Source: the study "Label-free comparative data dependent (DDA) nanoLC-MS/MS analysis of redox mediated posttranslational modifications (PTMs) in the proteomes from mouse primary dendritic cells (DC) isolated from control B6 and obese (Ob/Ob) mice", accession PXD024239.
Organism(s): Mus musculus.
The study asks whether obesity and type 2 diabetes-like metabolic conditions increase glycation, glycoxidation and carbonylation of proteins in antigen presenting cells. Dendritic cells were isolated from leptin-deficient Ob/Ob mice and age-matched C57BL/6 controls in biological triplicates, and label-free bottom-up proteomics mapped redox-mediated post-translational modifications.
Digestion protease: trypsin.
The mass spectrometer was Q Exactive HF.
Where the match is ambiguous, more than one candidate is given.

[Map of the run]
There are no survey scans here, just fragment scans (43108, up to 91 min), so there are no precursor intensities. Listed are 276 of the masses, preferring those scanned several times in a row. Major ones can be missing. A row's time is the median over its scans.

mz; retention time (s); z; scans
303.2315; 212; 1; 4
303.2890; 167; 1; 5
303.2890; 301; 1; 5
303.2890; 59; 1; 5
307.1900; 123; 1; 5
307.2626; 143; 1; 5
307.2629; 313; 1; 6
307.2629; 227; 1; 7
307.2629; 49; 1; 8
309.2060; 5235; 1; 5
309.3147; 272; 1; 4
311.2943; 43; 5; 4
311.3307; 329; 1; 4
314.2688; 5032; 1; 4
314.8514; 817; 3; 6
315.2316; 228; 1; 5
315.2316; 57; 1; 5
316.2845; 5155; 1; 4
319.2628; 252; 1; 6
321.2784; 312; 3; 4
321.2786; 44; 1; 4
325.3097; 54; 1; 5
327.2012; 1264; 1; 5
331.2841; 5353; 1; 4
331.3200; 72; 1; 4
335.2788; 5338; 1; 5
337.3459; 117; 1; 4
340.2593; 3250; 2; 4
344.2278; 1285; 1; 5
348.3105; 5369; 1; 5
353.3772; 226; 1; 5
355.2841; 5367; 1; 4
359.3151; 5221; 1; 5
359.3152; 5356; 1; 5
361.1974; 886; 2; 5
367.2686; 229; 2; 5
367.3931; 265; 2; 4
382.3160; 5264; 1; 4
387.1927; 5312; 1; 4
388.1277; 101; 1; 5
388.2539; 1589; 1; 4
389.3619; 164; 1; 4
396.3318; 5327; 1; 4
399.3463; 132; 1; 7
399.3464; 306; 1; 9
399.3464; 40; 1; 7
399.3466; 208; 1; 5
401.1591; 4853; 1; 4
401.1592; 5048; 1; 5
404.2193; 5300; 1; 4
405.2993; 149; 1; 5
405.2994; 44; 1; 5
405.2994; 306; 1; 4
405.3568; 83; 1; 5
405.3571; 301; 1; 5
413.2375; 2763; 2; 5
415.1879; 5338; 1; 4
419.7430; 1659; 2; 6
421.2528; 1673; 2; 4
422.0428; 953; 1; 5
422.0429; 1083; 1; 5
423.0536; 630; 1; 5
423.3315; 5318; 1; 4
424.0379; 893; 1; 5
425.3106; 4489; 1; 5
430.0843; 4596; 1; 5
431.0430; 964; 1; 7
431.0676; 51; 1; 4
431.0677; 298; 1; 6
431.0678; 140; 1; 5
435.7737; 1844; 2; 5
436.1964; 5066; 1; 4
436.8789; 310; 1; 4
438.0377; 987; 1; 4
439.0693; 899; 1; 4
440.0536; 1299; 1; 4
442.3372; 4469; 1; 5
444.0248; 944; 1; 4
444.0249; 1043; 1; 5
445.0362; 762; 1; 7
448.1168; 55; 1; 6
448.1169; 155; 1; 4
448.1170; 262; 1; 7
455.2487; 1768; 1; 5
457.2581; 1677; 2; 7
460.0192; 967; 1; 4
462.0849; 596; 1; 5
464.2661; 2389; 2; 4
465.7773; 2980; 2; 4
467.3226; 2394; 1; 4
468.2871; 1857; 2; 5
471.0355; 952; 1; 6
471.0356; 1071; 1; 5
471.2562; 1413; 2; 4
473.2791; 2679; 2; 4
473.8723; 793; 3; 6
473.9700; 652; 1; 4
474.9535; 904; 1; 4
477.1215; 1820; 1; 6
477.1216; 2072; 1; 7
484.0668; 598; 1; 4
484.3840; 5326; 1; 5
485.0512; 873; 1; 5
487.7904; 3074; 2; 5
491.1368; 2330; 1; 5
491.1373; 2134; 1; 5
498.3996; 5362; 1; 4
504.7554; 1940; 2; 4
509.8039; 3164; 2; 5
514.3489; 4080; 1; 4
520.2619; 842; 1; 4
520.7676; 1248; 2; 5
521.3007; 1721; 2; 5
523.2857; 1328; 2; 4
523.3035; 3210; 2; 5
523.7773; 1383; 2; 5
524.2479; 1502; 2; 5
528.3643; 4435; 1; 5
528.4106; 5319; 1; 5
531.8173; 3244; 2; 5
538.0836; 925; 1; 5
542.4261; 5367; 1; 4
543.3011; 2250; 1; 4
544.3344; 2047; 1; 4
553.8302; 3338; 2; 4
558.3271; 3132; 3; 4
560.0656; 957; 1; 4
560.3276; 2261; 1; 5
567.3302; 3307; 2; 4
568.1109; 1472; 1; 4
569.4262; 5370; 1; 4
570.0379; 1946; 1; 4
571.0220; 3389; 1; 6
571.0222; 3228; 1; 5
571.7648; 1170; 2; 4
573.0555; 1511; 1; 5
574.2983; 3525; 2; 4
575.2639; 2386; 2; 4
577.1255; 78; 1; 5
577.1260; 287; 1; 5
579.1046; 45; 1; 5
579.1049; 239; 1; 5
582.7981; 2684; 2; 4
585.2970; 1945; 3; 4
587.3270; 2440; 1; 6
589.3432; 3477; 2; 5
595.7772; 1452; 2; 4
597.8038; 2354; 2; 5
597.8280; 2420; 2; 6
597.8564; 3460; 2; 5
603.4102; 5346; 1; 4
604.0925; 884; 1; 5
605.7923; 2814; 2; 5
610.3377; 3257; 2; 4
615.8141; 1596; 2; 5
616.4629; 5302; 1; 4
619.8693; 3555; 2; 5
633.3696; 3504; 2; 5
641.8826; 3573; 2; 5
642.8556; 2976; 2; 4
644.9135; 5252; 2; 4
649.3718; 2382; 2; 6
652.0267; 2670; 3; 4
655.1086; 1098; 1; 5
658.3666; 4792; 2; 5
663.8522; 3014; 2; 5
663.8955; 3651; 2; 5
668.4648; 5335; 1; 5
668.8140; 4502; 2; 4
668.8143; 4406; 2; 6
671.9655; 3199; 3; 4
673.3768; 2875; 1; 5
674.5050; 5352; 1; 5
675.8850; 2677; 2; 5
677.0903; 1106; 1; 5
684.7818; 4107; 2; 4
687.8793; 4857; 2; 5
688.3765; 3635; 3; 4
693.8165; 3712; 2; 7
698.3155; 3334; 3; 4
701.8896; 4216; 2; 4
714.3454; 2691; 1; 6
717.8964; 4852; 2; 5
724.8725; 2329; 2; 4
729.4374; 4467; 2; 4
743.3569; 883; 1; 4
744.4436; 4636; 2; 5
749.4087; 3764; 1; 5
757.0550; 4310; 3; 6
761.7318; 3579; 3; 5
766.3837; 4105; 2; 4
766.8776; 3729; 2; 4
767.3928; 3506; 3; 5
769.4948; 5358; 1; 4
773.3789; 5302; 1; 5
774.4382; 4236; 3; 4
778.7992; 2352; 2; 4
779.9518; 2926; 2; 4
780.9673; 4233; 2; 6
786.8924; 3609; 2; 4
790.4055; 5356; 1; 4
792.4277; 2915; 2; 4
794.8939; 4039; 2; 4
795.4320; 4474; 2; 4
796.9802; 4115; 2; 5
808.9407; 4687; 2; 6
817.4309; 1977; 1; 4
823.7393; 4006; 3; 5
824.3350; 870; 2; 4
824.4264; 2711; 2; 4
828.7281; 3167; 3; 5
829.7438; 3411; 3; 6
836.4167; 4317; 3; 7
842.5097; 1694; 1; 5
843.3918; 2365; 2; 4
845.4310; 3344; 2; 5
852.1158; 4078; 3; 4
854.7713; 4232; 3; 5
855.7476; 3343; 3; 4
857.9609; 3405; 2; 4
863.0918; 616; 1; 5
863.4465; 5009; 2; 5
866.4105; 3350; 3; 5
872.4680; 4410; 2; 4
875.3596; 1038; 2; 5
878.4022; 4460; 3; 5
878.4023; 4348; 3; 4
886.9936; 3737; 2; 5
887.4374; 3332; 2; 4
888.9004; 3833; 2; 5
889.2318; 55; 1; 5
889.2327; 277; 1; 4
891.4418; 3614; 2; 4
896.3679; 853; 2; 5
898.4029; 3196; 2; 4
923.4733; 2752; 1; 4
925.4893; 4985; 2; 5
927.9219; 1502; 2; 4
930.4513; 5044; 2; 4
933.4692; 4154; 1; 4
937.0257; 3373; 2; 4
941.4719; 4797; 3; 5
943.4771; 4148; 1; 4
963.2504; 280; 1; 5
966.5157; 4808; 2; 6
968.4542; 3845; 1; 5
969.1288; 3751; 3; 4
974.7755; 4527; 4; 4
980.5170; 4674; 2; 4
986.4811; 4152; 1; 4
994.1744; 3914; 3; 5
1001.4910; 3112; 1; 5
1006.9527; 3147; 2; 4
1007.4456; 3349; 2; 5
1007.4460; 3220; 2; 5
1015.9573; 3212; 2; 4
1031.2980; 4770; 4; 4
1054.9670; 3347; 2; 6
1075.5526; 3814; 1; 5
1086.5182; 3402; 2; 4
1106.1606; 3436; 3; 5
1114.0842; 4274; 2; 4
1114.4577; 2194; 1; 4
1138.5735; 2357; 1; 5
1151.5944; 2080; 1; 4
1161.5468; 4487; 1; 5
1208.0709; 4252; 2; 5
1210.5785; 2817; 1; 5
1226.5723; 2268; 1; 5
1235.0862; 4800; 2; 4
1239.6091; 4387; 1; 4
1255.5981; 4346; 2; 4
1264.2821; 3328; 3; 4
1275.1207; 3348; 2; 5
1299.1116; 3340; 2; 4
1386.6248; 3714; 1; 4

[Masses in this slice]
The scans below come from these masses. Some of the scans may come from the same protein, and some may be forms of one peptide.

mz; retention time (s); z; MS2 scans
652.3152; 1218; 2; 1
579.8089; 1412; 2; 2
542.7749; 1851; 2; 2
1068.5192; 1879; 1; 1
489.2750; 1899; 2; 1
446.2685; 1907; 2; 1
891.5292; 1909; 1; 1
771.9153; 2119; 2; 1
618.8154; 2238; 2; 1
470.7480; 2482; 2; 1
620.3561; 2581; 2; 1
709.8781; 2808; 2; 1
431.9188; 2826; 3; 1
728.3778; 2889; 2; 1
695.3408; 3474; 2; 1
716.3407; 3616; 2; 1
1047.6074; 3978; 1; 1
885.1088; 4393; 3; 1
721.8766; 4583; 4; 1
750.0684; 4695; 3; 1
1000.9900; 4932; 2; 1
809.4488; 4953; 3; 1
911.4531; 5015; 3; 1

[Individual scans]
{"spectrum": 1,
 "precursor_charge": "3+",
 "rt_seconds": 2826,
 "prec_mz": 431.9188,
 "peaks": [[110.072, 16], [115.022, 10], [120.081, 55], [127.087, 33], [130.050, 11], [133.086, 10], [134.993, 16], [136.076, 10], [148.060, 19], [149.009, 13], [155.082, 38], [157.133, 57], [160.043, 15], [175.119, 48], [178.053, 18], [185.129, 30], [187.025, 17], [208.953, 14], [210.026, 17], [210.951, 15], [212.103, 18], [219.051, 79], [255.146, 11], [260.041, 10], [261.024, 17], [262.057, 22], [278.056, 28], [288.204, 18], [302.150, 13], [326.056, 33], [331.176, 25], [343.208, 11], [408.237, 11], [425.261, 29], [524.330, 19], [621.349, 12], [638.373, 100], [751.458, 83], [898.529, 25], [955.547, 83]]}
Potential peptides:
1. IAGPGFINVHLR: very high
From: Arginine--tRNA ligase, cytoplasmic (Rars1, Q9D0I9)
Marked peaks: Imm-H (110.07) | Imm-F (120.08) | internal GP-CO (127.09) | internal GP (155.08) | a2 (157.13) | y1 (175.12) | b2 (185.13) | internal GPG (212.10) | y2 (288.20) | internal PGF (302.15) | y3-NH3 (408.24) | y3 (425.26) | y4 (524.33) | y5-NH3 (621.35) | y5 (638.37) | y6 (751.46) | y7 (898.53) | y8 (955.55)

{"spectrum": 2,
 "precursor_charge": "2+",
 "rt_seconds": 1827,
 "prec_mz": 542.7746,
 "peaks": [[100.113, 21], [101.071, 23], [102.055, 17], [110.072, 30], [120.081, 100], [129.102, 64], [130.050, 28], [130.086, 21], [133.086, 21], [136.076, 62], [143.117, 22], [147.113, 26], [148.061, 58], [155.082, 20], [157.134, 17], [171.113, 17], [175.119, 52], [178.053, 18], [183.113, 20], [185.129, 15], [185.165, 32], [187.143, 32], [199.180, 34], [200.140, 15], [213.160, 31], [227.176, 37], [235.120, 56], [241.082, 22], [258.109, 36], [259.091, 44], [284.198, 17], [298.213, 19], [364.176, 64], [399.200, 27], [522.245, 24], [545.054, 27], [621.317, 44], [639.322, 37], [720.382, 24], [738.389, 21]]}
Potential peptides:
1. HPFASVVAQE: high
From: Endoplasmic reticulum metallopeptidase 1 (Ermp1, Q3UVK0)
Marked peaks: Imm-Q (101.07) | Imm-E (102.06) | Imm-H (110.07) | Imm-F (120.08) | y1-H2O (130.05) | internal VA-CO (143.12) | y1 (148.06) | internal VA (171.11) | b2 (235.12) | y2-H2O (258.11) | y2-NH3 (259.09) | b3-H2O (364.18) | b5-H2O (522.25) | b6-H2O (621.32) | b6 (639.32) | b7-H2O (720.38) | b7 (738.39)

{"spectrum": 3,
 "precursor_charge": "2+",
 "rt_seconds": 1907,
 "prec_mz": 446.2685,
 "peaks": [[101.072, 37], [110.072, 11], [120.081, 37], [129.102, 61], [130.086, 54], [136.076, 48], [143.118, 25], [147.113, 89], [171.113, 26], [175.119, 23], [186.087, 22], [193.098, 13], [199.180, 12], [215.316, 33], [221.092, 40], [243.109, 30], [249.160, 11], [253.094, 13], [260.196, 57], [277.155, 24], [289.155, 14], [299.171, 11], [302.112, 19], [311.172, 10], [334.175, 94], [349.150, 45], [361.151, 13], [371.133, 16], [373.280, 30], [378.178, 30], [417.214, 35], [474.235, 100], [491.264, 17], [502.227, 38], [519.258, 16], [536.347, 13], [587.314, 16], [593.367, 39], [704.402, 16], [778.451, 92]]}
Potential peptides:
1. IGQGYLIK: very high
From: Large ribosomal subunit protein uL3 (Rpl3, P27659)
Marked peaks: Imm-Q (101.07) | y1-H2O (129.10) | y1-NH3 (130.09) | Imm-Y (136.08) | a2 (143.12) | y1 (147.11) | b2 (171.11) | internal GQ (186.09) | internal GY-CO (193.10) | internal GY (221.09) | internal GQG (243.11) | internal YL-CO (249.16) | y2 (260.20) | internal YL (277.16) | b3 (299.17) | internal GYL (334.18) | internal QGY (349.15) | y3 (373.28) | a5 (491.26) | b5-NH3 (502.23) | b5 (519.26) | y4 (536.35) | y5 (593.37) | y6-NH3 (704.40) | y7 (778.45)

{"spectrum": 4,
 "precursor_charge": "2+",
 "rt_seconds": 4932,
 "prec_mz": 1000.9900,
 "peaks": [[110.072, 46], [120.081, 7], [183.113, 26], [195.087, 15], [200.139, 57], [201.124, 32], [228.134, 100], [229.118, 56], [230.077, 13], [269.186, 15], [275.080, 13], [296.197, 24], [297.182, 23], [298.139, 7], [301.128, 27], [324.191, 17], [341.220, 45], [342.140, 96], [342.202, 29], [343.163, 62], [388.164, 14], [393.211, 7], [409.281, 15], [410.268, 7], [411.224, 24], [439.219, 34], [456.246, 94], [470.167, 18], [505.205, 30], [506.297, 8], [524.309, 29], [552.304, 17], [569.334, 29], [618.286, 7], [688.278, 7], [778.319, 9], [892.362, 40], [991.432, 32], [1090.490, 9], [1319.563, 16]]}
Potential peptides:
1. LDINLLDNVVNC[Carbamidomethyl]LYHGE: very high
From: Exportin-1 (Xpo1, Q6P5F9)
Marked peaks: Imm-H (110.07) | internal HG (195.09) | internal IN-CO (200.14) | a2 (201.12) | internal IN (228.13) | b2 (229.12) | internal DN (230.08) | internal NC[Carbamidomethyl] (275.08) | internal YH (301.13) | b3-H2O (324.19) | internal INL (341.22) | y3 (342.14) | b3 (342.20) | internal DIN (343.16) | internal NC[Carbamidomethyl]L (388.16) | b4-NH3 (439.22) | b4 (456.25) | y4 (505.21) | b5-NH3 (552.30) | b5 (569.33) | y5 (618.29) | y6 (778.32) | y7 (892.36) | y8 (991.43) | y9 (1090.49) | y11 (1319.56)

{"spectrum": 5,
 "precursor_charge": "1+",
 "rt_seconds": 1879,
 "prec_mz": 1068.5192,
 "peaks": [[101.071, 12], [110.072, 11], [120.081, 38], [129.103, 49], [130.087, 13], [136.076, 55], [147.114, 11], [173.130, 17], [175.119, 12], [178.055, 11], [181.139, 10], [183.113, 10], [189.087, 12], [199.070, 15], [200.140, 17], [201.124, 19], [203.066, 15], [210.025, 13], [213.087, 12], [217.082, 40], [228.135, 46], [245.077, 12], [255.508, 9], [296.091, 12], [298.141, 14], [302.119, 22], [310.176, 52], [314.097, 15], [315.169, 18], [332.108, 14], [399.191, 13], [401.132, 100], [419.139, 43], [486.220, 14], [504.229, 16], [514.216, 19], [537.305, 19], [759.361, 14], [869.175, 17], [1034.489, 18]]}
Potential peptides:
1. DTDSINLYK: very high
From: Exportin-1 (Xpo1, Q6P5F9)
Marked peaks: y1-H2O (129.10) | Imm-Y (136.08) | y1 (147.11) | internal SI-CO (173.13) | internal SI-H2O (183.11) | a2 (189.09) | internal IN-CO (200.14) | internal SI (201.12) | internal DS (203.07) | b2 (217.08) | internal IN (228.14) | y2 (310.18) | internal SIN (315.17) | b3 (332.11) | b4-H2O (401.13) | b4 (419.14) | b5-H2O (514.22) | y4 (537.31) | b7 (759.36)

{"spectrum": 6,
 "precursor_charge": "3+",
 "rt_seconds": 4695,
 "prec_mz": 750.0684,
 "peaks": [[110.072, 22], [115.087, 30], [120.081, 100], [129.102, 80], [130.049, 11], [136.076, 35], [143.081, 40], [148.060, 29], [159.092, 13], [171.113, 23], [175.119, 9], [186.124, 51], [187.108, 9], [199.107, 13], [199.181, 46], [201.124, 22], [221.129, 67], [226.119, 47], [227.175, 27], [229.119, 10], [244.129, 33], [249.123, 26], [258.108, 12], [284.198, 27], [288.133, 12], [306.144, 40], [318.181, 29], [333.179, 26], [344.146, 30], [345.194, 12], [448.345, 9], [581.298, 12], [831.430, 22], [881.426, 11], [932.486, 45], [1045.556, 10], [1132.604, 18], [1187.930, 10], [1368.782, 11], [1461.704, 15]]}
Potential peptides:
1. AATFGLILDDVSLTHLTFGKE: very high
From: Prohibitin 1 (Phb1, P67778)
Marked peaks: Imm-H (110.07) | a2 (115.09) | Imm-F (120.08) | y1-H2O (130.05) | b2 (143.08) | y1 (148.06) | internal GL (171.11) | internal GK (186.12) | internal VS (187.11) | internal LI-CO (199.18) | internal SL (201.12) | internal TF-CO (221.13) | b3-H2O (226.12) | internal LI (227.18) | internal LD (229.12) | b3 (244.13) | internal TF (249.12) | internal GLI (284.20) | internal TFG-H2O (288.13) | internal TFG (306.14) | internal FGL (318.18) | y3 (333.18) | internal LDD (344.15) | y5 (581.30) | y7 (831.43) | y8 (932.49) | y9 (1045.56) | y10 (1132.60) | y13 (1461.70)

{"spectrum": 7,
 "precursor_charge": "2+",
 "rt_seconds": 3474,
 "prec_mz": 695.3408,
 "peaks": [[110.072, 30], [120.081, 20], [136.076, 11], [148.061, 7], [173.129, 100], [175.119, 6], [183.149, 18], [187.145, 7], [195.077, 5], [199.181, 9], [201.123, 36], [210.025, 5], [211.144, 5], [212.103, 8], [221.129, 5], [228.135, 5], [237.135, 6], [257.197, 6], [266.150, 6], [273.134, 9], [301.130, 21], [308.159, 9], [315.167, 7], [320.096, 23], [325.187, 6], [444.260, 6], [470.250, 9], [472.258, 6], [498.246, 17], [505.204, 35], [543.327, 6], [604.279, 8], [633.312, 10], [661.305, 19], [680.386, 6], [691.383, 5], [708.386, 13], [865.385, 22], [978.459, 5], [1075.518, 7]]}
Potential peptides:
1. SINPLGGFVHYGE: very high
From: Large ribosomal subunit protein uL3 (Rpl3, P27659)
Marked peaks: Imm-H (110.07) | Imm-F (120.08) | Imm-Y (136.08) | y1 (148.06) | a2 (173.13) | internal PL-CO (183.15) | b2 (201.12) | internal PL (211.14) | internal NP (212.10) | internal IN (228.14) | internal VH (237.14) | internal HY-CO (273.13) | internal HY (301.13) | b3 (315.17) | internal INP (325.19) | internal PLGGF (472.26) | y4 (505.20) | y5 (604.28) | y8 (865.39) | y9 (978.46) | y10 (1075.52)

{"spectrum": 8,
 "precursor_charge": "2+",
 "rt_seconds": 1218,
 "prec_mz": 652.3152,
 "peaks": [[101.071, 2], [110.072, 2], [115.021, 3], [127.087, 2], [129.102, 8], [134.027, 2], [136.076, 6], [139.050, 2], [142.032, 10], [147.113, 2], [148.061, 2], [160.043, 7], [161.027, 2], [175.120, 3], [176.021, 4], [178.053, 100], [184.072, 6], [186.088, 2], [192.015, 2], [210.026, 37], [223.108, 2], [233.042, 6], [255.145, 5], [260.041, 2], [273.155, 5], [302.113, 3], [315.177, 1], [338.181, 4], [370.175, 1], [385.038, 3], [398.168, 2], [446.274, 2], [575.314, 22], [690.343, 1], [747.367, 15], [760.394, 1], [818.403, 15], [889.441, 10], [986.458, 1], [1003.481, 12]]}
Potential peptides:
1. GSGVNAAGDGTIRE: very high
From: Protein-glutamine gamma-glutamyltransferase K (Tgm1, Q9JLF6)
Marked peaks: y1 (148.06) | b3-H2O (184.07) | b5-NH3 (398.17) | y5 (575.31) | y6 (690.34) | y7 (747.37) | y8 (818.40) | y9 (889.44) | y10-NH3 (986.46) | y10 (1003.48)

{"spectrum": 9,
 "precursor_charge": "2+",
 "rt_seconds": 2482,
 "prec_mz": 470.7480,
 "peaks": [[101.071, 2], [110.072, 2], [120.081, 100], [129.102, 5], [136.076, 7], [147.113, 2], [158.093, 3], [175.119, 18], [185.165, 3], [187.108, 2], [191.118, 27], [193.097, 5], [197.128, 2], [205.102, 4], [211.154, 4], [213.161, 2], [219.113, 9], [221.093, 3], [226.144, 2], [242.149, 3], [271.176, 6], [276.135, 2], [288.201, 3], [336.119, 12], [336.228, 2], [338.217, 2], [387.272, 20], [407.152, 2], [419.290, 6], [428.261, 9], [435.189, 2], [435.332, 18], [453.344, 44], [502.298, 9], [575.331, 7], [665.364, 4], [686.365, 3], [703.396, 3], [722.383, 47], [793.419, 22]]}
Potential peptides:
1. FAGYDVLR: very high
From: Arginine--tRNA ligase, cytoplasmic (Rars1, Q9D0I9)
Marked peaks: Imm-F (120.08) | Imm-Y (136.08) | y1-NH3 (158.09) | y1 (175.12) | internal VL-CO (185.17) | a2 (191.12) | internal GY-CO (193.10) | internal VL (213.16) | b2 (219.11) | internal GY (221.09) | y2-NH3 (271.18) | b3 (276.14) | y2 (288.20) | internal GYD (336.12) | y3 (387.27) | internal GYDV (435.19) | y4 (502.30) | y5 (665.36) | y6 (722.38) | y7 (793.42)

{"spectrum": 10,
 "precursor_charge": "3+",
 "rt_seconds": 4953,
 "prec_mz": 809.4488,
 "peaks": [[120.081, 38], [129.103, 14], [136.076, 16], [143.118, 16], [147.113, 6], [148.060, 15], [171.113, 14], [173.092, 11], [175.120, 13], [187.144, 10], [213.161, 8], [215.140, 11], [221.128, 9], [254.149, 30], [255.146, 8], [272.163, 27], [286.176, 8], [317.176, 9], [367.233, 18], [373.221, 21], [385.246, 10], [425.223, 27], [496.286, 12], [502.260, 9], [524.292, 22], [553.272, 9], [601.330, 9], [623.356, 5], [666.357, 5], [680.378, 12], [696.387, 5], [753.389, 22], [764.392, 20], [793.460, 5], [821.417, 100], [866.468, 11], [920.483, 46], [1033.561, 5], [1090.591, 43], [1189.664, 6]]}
Potential peptides:
1. AVTIVETPPMVVVGIVGYVETPR: very high
From: Large ribosomal subunit protein uL3 (Rpl3, P27659)
Marked peaks: Imm-Y (136.08) | a2 (143.12) | b2 (171.11) | y1 (175.12) | internal TI-CO (187.14) | internal IV (213.16) | internal TI (215.14) | b3-H2O (254.15) | y2-NH3 (255.15) | b3 (272.16) | b4-H2O (367.23) | y3 (373.22) | b4 (385.25) | internal PPMV (425.22) | y4 (502.26) | internal PPMVV (524.29) | y5 (601.33) | internal PPMVVV (623.36) | b7-H2O (696.39) | y6 (764.39) | y7 (821.42) | y8 (920.48) | y9 (1033.56) | y10 (1090.59) | y11 (1189.66)

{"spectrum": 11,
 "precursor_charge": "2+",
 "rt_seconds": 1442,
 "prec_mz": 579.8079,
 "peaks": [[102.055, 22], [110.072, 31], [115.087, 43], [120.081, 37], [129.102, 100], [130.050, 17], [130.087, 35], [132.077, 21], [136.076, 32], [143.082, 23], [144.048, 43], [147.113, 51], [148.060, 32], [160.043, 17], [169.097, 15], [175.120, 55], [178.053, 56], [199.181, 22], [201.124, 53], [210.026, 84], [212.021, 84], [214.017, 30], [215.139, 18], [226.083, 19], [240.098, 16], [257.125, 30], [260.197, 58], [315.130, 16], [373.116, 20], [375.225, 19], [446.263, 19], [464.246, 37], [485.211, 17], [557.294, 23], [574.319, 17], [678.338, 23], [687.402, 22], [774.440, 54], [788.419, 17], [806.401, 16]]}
Potential peptides:
1. AANQSLQADLK: very high
From: Unconventional myosin-XVIIIa (Myo18a, Q9JMH9)
Marked peaks: a2 (115.09) | y1-H2O (129.10) | y1-NH3 (130.09) | b2 (143.08) | y1 (147.11) | b3-NH3 (240.10) | b3 (257.13) | y2 (260.20) | internal QAD (315.13) | y3 (375.23) | y4 (446.26) | y5-NH3 (557.29) | y5 (574.32) | y6 (687.40) | y7 (774.44)

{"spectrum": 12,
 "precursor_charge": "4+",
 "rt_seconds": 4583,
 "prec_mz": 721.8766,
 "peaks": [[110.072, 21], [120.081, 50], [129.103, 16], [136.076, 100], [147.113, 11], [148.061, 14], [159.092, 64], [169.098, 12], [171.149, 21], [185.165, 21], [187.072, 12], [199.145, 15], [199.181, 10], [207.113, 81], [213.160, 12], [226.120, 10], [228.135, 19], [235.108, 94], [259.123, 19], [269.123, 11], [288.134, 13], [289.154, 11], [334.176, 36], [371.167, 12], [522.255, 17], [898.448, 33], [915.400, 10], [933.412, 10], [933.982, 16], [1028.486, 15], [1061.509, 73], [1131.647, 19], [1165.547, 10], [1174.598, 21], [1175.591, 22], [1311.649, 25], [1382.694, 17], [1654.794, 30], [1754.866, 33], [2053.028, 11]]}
Potential peptides:
1. YAVVLNATWLVNSAAHLYGYRPYDK: very high
From: Stearoyl-CoA desaturase 2 (Scd2, P13011) (or a close relative)
Marked peaks: Imm-H (110.07) | y1-H2O (129.10) | Imm-Y (136.08) | y1 (147.11) | Imm-W (159.09) | internal VV-CO (171.15) | internal VL-CO (185.17) | internal VV (199.15) | a2 (207.11) | internal VL (213.16) | internal LN (228.14) | b2 (235.11) | internal TW (288.13) | b3 (334.18) | y4 (522.26) | y7 (898.45) | y16++ (933.98) | y8 (1061.51) | y9 (1174.60) | y10 (1311.65) | y11 (1382.69) | y14 (1654.79) | y17 (2053.03)

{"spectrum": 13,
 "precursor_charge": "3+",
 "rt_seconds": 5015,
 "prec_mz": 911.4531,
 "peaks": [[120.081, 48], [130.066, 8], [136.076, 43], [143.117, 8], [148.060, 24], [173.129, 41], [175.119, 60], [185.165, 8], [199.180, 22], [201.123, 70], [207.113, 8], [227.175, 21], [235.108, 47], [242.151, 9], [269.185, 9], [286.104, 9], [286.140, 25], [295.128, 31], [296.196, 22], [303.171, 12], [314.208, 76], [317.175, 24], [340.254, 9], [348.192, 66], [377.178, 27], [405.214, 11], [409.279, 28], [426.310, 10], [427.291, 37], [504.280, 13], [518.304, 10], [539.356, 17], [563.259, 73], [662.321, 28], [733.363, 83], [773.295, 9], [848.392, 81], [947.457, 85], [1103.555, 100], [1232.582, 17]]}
Potential peptides:
1. SLLLLTDSADVDSAVEGVVDAVWSDR: high
From: Aldehyde dehydrogenase family 16 member A1 (Aldh16a1, Q571I9)
Marked peaks: a2 (173.13) | y1 (175.12) | internal LL-CO (199.18) | b2 (201.12) | internal LL (227.18) | internal ADV (286.14) | b3-H2O (296.20) | b3 (314.21) | y3 (377.18) | b4-H2O (409.28) | b4 (427.29) | y4 (563.26) | y5 (662.32) | y6 (733.36) | y7 (848.39) | y8 (947.46) | y10 (1103.56) | y11 (1232.58)

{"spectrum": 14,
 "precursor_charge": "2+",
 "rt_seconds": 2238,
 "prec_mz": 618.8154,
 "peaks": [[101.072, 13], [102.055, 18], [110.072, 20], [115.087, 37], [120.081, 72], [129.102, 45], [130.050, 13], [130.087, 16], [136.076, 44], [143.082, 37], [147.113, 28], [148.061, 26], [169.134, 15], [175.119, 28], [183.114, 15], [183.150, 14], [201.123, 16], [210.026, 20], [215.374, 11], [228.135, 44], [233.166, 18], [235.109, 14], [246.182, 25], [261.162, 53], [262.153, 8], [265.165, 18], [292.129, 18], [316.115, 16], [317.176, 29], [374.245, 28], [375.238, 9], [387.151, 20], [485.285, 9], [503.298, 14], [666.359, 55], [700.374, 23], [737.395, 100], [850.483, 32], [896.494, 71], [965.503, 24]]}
Potential peptides:
1. AAEDIAYQLSR: very high
From: Prohibitin 1 (Phb1, P67778)
Marked peaks: Imm-Q (101.07) | Imm-E (102.06) | a2 (115.09) | Imm-Y (136.08) | b2 (143.08) | y1 (175.12) | y2 (262.15) | internal AED (316.12) | y3 (375.24) | b4 (387.15) | y4-H2O (485.29) | y4 (503.30) | y5 (666.36) | y6 (737.40) | y7 (850.48) | y8 (965.50)

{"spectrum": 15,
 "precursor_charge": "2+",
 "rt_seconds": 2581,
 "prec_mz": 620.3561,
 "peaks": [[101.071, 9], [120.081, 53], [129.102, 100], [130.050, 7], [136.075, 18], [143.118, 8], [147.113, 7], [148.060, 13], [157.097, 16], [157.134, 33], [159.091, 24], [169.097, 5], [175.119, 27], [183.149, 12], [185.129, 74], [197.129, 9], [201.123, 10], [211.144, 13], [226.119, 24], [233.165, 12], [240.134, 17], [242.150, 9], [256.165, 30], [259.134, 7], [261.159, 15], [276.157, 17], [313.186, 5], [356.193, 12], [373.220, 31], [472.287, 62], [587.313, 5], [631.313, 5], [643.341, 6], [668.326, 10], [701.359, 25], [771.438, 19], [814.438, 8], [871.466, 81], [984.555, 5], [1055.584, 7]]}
Potential peptides:
1. LAALGINDVPTR: very high
From: ADP-ribosylation factor-binding protein GGA2 (Gga2, Q6P5E6)
Marked peaks: a2 (157.13) | y1 (175.12) | b2 (185.13) | internal VP (197.13) | internal ALG (242.15) | b3 (256.17) | internal AALG (313.19) | y3-NH3 (356.19) | y3 (373.22) | y4 (472.29) | y5 (587.31) | y6 (701.36) | y7 (814.44) | y8 (871.47) | y9 (984.56) | y10 (1055.58)

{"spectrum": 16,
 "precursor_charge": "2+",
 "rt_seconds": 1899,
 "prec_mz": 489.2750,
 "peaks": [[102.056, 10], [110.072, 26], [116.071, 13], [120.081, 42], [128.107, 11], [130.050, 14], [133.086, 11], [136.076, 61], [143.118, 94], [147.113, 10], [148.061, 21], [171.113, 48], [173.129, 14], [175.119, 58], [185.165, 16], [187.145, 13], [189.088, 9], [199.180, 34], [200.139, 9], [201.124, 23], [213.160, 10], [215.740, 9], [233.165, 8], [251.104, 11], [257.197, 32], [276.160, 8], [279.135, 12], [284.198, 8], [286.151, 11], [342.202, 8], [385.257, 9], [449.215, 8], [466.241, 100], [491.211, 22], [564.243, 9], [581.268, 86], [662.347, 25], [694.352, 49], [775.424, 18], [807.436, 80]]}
Potential peptides:
1. AVLIDYQR: very high
From: Exportin-1 (Xpo1, Q6P5F9)
Marked peaks: Imm-Y (136.08) | a2 (143.12) | b2 (171.11) | y1 (175.12) | internal VL-CO (185.17) | internal VL (213.16) | b3 (284.20) | y2-NH3 (286.15) | internal LID (342.20) | y3-NH3 (449.22) | y3 (466.24) | y4-NH3 (564.24) | y4 (581.27) | y5 (694.35) | y6 (807.44)

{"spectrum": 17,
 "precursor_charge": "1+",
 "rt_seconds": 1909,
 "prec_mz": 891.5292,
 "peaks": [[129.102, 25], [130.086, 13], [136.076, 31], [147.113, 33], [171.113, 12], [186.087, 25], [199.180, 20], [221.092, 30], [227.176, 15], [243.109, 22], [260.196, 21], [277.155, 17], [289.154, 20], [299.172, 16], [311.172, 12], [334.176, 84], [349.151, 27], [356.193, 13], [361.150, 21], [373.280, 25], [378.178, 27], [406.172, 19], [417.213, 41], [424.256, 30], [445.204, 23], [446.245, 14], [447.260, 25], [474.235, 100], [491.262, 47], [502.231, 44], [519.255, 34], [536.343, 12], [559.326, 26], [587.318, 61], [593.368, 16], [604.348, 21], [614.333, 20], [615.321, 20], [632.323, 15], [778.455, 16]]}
Same neutral mass as scan 3, at another charge and at about the same time. Recurring here: scan 3's b2, b3, b5, y1, y2, y3, y4 and y5.
Potential peptides:
1. IGQGYLIK: very high
From: Large ribosomal subunit protein uL3 (Rpl3, P27659)
Marked peaks: y1-H2O (129.10) | Imm-Y (136.08) | y1 (147.11) | b2 (171.11) | internal GQG (243.11) | y2 (260.20) | b3 (299.17) | internal GYL (334.18) | internal QGY (349.15) | b4 (356.19) | y3 (373.28) | internal GQGY (406.17) | internal GYLI (447.26) | a5 (491.26) | b5-NH3 (502.23) | b5 (519.26) | y4 (536.34) | y5 (593.37) | b6-H2O (614.33)

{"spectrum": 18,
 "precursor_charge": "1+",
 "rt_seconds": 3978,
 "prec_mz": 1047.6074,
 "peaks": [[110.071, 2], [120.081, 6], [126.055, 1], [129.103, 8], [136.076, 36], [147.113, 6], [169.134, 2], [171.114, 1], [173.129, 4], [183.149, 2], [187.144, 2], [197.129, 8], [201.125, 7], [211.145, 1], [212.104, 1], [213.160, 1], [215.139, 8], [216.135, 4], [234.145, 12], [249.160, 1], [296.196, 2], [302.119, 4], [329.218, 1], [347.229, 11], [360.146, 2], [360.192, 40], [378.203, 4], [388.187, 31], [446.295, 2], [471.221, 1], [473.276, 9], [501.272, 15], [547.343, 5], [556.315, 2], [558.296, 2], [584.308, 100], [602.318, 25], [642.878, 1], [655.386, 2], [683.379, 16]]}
Potential peptides:
1. [Gln->pyro-Glu]-QLYLTVLSK: very high
From: Exportin-1 (Xpo1, Q6P5F9)
Marked peaks: y1-H2O (129.10) | Imm-Y (136.08) | y1 (147.11) | internal TV-CO (173.13) | internal LT-CO (187.14) | a2 (197.13) | internal TV (201.13) | internal VL (213.16) | internal LT (215.14) | y2-H2O (216.14) | y2 (234.15) | y3-H2O (329.22) | y3 (347.23) | a3 (360.19) | internal YLT (378.20) | b3 (388.19) | y4 (446.30) | a4 (473.28) | b4 (501.27) | y5 (547.34) | b5-H2O (584.31) | b5 (602.32) | b6-H2O (683.38)

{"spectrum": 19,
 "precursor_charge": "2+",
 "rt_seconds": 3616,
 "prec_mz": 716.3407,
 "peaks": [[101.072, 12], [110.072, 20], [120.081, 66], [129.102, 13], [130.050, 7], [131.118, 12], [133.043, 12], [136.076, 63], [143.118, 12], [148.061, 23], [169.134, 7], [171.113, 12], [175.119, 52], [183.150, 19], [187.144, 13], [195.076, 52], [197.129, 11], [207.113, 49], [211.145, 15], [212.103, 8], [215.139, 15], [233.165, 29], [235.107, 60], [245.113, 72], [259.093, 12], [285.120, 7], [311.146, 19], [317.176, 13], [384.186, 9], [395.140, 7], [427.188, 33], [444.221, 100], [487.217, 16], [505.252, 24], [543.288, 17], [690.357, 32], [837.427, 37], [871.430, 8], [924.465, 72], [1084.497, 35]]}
Potential peptides:
1. YALC[Carbamidomethyl]SFFVPGDR: very high
From: WD repeat-containing protein 3 (Wdr3, Q8BHB4)
Marked peaks: Imm-F (120.08) | Imm-C(cam) (133.04) | Imm-Y (136.08) | internal VP-CO (169.13) | y1 (175.12) | internal VP (197.13) | a2 (207.11) | b2 (235.11) | internal C[Carbamidomethyl]SF (395.14) | y4 (444.22) | y5 (543.29) | y6 (690.36) | y7 (837.43) | y8 (924.47) | y9 (1084.50)

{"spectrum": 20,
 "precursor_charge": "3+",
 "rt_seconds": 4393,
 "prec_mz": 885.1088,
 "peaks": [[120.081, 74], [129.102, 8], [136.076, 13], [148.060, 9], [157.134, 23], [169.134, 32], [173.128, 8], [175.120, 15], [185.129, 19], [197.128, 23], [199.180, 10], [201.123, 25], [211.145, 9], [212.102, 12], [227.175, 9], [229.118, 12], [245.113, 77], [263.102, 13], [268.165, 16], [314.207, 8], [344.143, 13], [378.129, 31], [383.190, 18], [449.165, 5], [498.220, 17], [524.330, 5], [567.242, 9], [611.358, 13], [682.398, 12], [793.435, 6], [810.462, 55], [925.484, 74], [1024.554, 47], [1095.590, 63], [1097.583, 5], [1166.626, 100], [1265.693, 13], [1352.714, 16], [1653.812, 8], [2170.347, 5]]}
Potential peptides:
1. LAFDDLEPVADDSVAAVDQASHLVR: very high
From: Unconventional myosin-XVIIIa (Myo18a, Q9JMH9)
Marked peaks: Imm-F (120.08) | a2 (157.13) | internal PV-CO (169.13) | y1 (175.12) | b2 (185.13) | internal PV (197.13) | internal DL-CO (201.12) | internal DL (229.12) | internal FD (263.10) | internal PVA (268.17) | internal DDL (344.14) | internal FDD (378.13) | internal PVAD (383.19) | internal AFDD (449.17) | internal PVADD (498.22) | y4 (524.33) | y5 (611.36) | y6 (682.40) | y7-NH3 (793.44) | y7 (810.46) | y8 (925.48) | y9 (1024.55) | y10 (1095.59) | y11 (1166.63) | y12 (1265.69) | y13 (1352.71) | y16 (1653.81)

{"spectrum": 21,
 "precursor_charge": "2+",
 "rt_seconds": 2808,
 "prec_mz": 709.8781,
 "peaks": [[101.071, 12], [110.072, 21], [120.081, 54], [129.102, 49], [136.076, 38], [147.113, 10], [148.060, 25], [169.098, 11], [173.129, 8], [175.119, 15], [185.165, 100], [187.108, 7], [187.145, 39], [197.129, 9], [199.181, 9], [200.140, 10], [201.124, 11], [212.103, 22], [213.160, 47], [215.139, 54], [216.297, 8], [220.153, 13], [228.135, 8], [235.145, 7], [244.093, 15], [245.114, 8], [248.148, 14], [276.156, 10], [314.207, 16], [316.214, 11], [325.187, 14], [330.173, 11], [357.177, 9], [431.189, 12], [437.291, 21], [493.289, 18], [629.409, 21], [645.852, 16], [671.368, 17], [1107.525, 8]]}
Potential peptides:
1. VIVDFSSPNIAKE: moderate
From: Arginine--tRNA ligase, cytoplasmic (Rars1, Q9D0I9), if the peptide is right
Marked peaks: Imm-F (120.08) | y1 (148.06) | a2 (185.17) | b2 (213.16) | y2 (276.16) | internal PNI (325.19) | y6 (671.37) | y10 (1107.53)

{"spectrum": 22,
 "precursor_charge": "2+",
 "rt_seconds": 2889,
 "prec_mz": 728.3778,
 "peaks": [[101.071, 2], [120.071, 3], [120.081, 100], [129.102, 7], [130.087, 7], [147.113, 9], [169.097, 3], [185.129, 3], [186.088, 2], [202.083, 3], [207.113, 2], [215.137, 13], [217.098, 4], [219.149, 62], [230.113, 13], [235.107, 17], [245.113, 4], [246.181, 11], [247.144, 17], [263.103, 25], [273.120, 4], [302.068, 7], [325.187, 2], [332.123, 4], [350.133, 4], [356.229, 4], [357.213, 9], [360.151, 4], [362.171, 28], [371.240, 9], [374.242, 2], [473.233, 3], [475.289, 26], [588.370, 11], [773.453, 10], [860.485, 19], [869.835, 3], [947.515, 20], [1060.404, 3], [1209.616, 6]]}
Potential peptides:
1. VFDFSSGQITQVK: very high
From: Exportin-1 (Xpo1, Q6P5F9)
Marked peaks: Imm-Q (101.07) | Imm-F (120.08) | y1-H2O (129.10) | y1-NH3 (130.09) | y1 (147.11) | internal GQ (186.09) | internal FS-CO (207.11) | internal IT (215.14) | internal FS-H2O (217.10) | a2 (219.15) | internal TQ (230.11) | internal FS (235.11) | y2 (246.18) | b2 (247.14) | internal FD (263.10) | internal SGQ (273.12) | internal DFS-H2O (332.12) | internal DFS (350.13) | y3-H2O (356.23) | y3-NH3 (357.21) | internal SSGQ (360.15) | b3 (362.17) | y3 (374.24) | y4 (475.29) | y5 (588.37) | y7 (773.45) | y8 (860.49) | y9 (947.52) | y11 (1209.62)

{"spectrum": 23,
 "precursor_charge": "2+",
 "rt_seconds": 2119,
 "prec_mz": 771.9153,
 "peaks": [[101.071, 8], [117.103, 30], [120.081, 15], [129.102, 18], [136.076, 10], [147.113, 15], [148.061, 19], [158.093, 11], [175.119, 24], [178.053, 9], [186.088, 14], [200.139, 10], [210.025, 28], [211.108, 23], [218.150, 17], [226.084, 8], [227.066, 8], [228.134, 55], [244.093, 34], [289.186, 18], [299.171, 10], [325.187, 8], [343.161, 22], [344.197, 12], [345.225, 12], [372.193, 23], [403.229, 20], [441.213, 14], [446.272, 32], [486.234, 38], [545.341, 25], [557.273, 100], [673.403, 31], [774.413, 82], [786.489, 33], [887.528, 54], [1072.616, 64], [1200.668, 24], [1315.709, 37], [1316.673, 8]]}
Potential peptides:
1. VQDQGQTLQVTGLR: very high
From: Aldehyde dehydrogenase family 16 member A1 (Aldh16a1, Q571I9)
Marked peaks: Imm-Q (101.07) | y1-NH3 (158.09) | y1 (175.12) | internal QG (186.09) | a2 (200.14) | b2-NH3 (211.11) | b2 (228.13) | internal QD (244.09) | b3 (343.16) | y3 (345.23) | y4 (446.27) | y5 (545.34) | y6 (673.40) | y7 (786.49) | y8 (887.53) | y10 (1072.62) | y11 (1200.67) | y12 (1315.71)

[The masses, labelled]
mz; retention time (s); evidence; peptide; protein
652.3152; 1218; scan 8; GSGVNAAGDGTIRE; Tgm1
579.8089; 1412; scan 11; AANQSLQADLK; Myo18a
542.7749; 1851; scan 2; HPFASVVAQE; Ermp1
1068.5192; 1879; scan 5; DTDSINLYK; Xpo1
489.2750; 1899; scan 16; AVLIDYQR; Xpo1
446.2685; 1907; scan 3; IGQGYLIK; Rpl3
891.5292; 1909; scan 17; IGQGYLIK; Rpl3
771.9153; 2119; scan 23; VQDQGQTLQVTGLR; Aldh16a1
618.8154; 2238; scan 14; AAEDIAYQLSR; Phb1
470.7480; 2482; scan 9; FAGYDVLR; Rars1
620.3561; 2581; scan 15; LAALGINDVPTR; Gga2
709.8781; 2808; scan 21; VIVDFSSPNIAKE (uncertain); Rars1, if the peptide is right
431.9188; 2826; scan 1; IAGPGFINVHLR; Rars1
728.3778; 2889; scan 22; VFDFSSGQITQVK; Xpo1
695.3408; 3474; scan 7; SINPLGGFVHYGE; Rpl3
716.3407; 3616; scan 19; YALC[Carbamidomethyl]SFFVPGDR; Wdr3
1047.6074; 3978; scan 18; [Gln->pyro-Glu]-QLYLTVLSK; Xpo1
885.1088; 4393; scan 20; LAFDDLEPVADDSVAAVDQASHLVR; Myo18a
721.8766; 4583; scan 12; YAVVLNATWLVNSAAHLYGYRPYDK; Scd2 (or a close relative)
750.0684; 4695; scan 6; AATFGLILDDVSLTHLTFGKE; Phb1
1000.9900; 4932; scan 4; LDINLLDNVVNC[Carbamidomethyl]LYHGE; Xpo1
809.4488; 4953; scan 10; AVTIVETPPMVVVGIVGYVETPR; Rpl3
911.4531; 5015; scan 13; SLLLLTDSADVDSAVEGVVDAVWSDR; Aldh16a1

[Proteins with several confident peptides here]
- Scans 1 and 9: 2 peptides of Arginine--tRNA ligase, cytoplasmic (Rars1, Q9D0I9). These scans cover residues 156-167 and 227-234 of its 660 residues. Scan 21 may belong here too.
- Scans 3, 7, 10 and 17: 3 peptides of Large ribosomal subunit protein uL3 (Rpl3, P27659). These scans cover residues 75-97, 287-294 and 313-325 of its 403 residues.
- Scans 4, 5, 16, 18 and 22: 5 peptides of Exportin-1 (Xpo1, Q6P5F9). These scans cover residues 23-39, 178-190, 407-415, 447-455 and 783-790 of its 1071 residues.
- Scans 6 and 14: 2 peptides of Prohibitin 1 (Phb1, P67778). These scans cover residues 158-178 and 243-253 of its 272 residues.
- Scans 11 and 20: 2 peptides of Unconventional myosin-XVIIIa (Myo18a, Q9JMH9). These scans cover residues 840-864 and 1909-1919 of its 2050 residues.
- Scans 13 and 23: 2 peptides of Aldehyde dehydrogenase family 16 member A1 (Aldh16a1, Q571I9). These scans cover residues 277-302 and 638-651 of its 802 residues.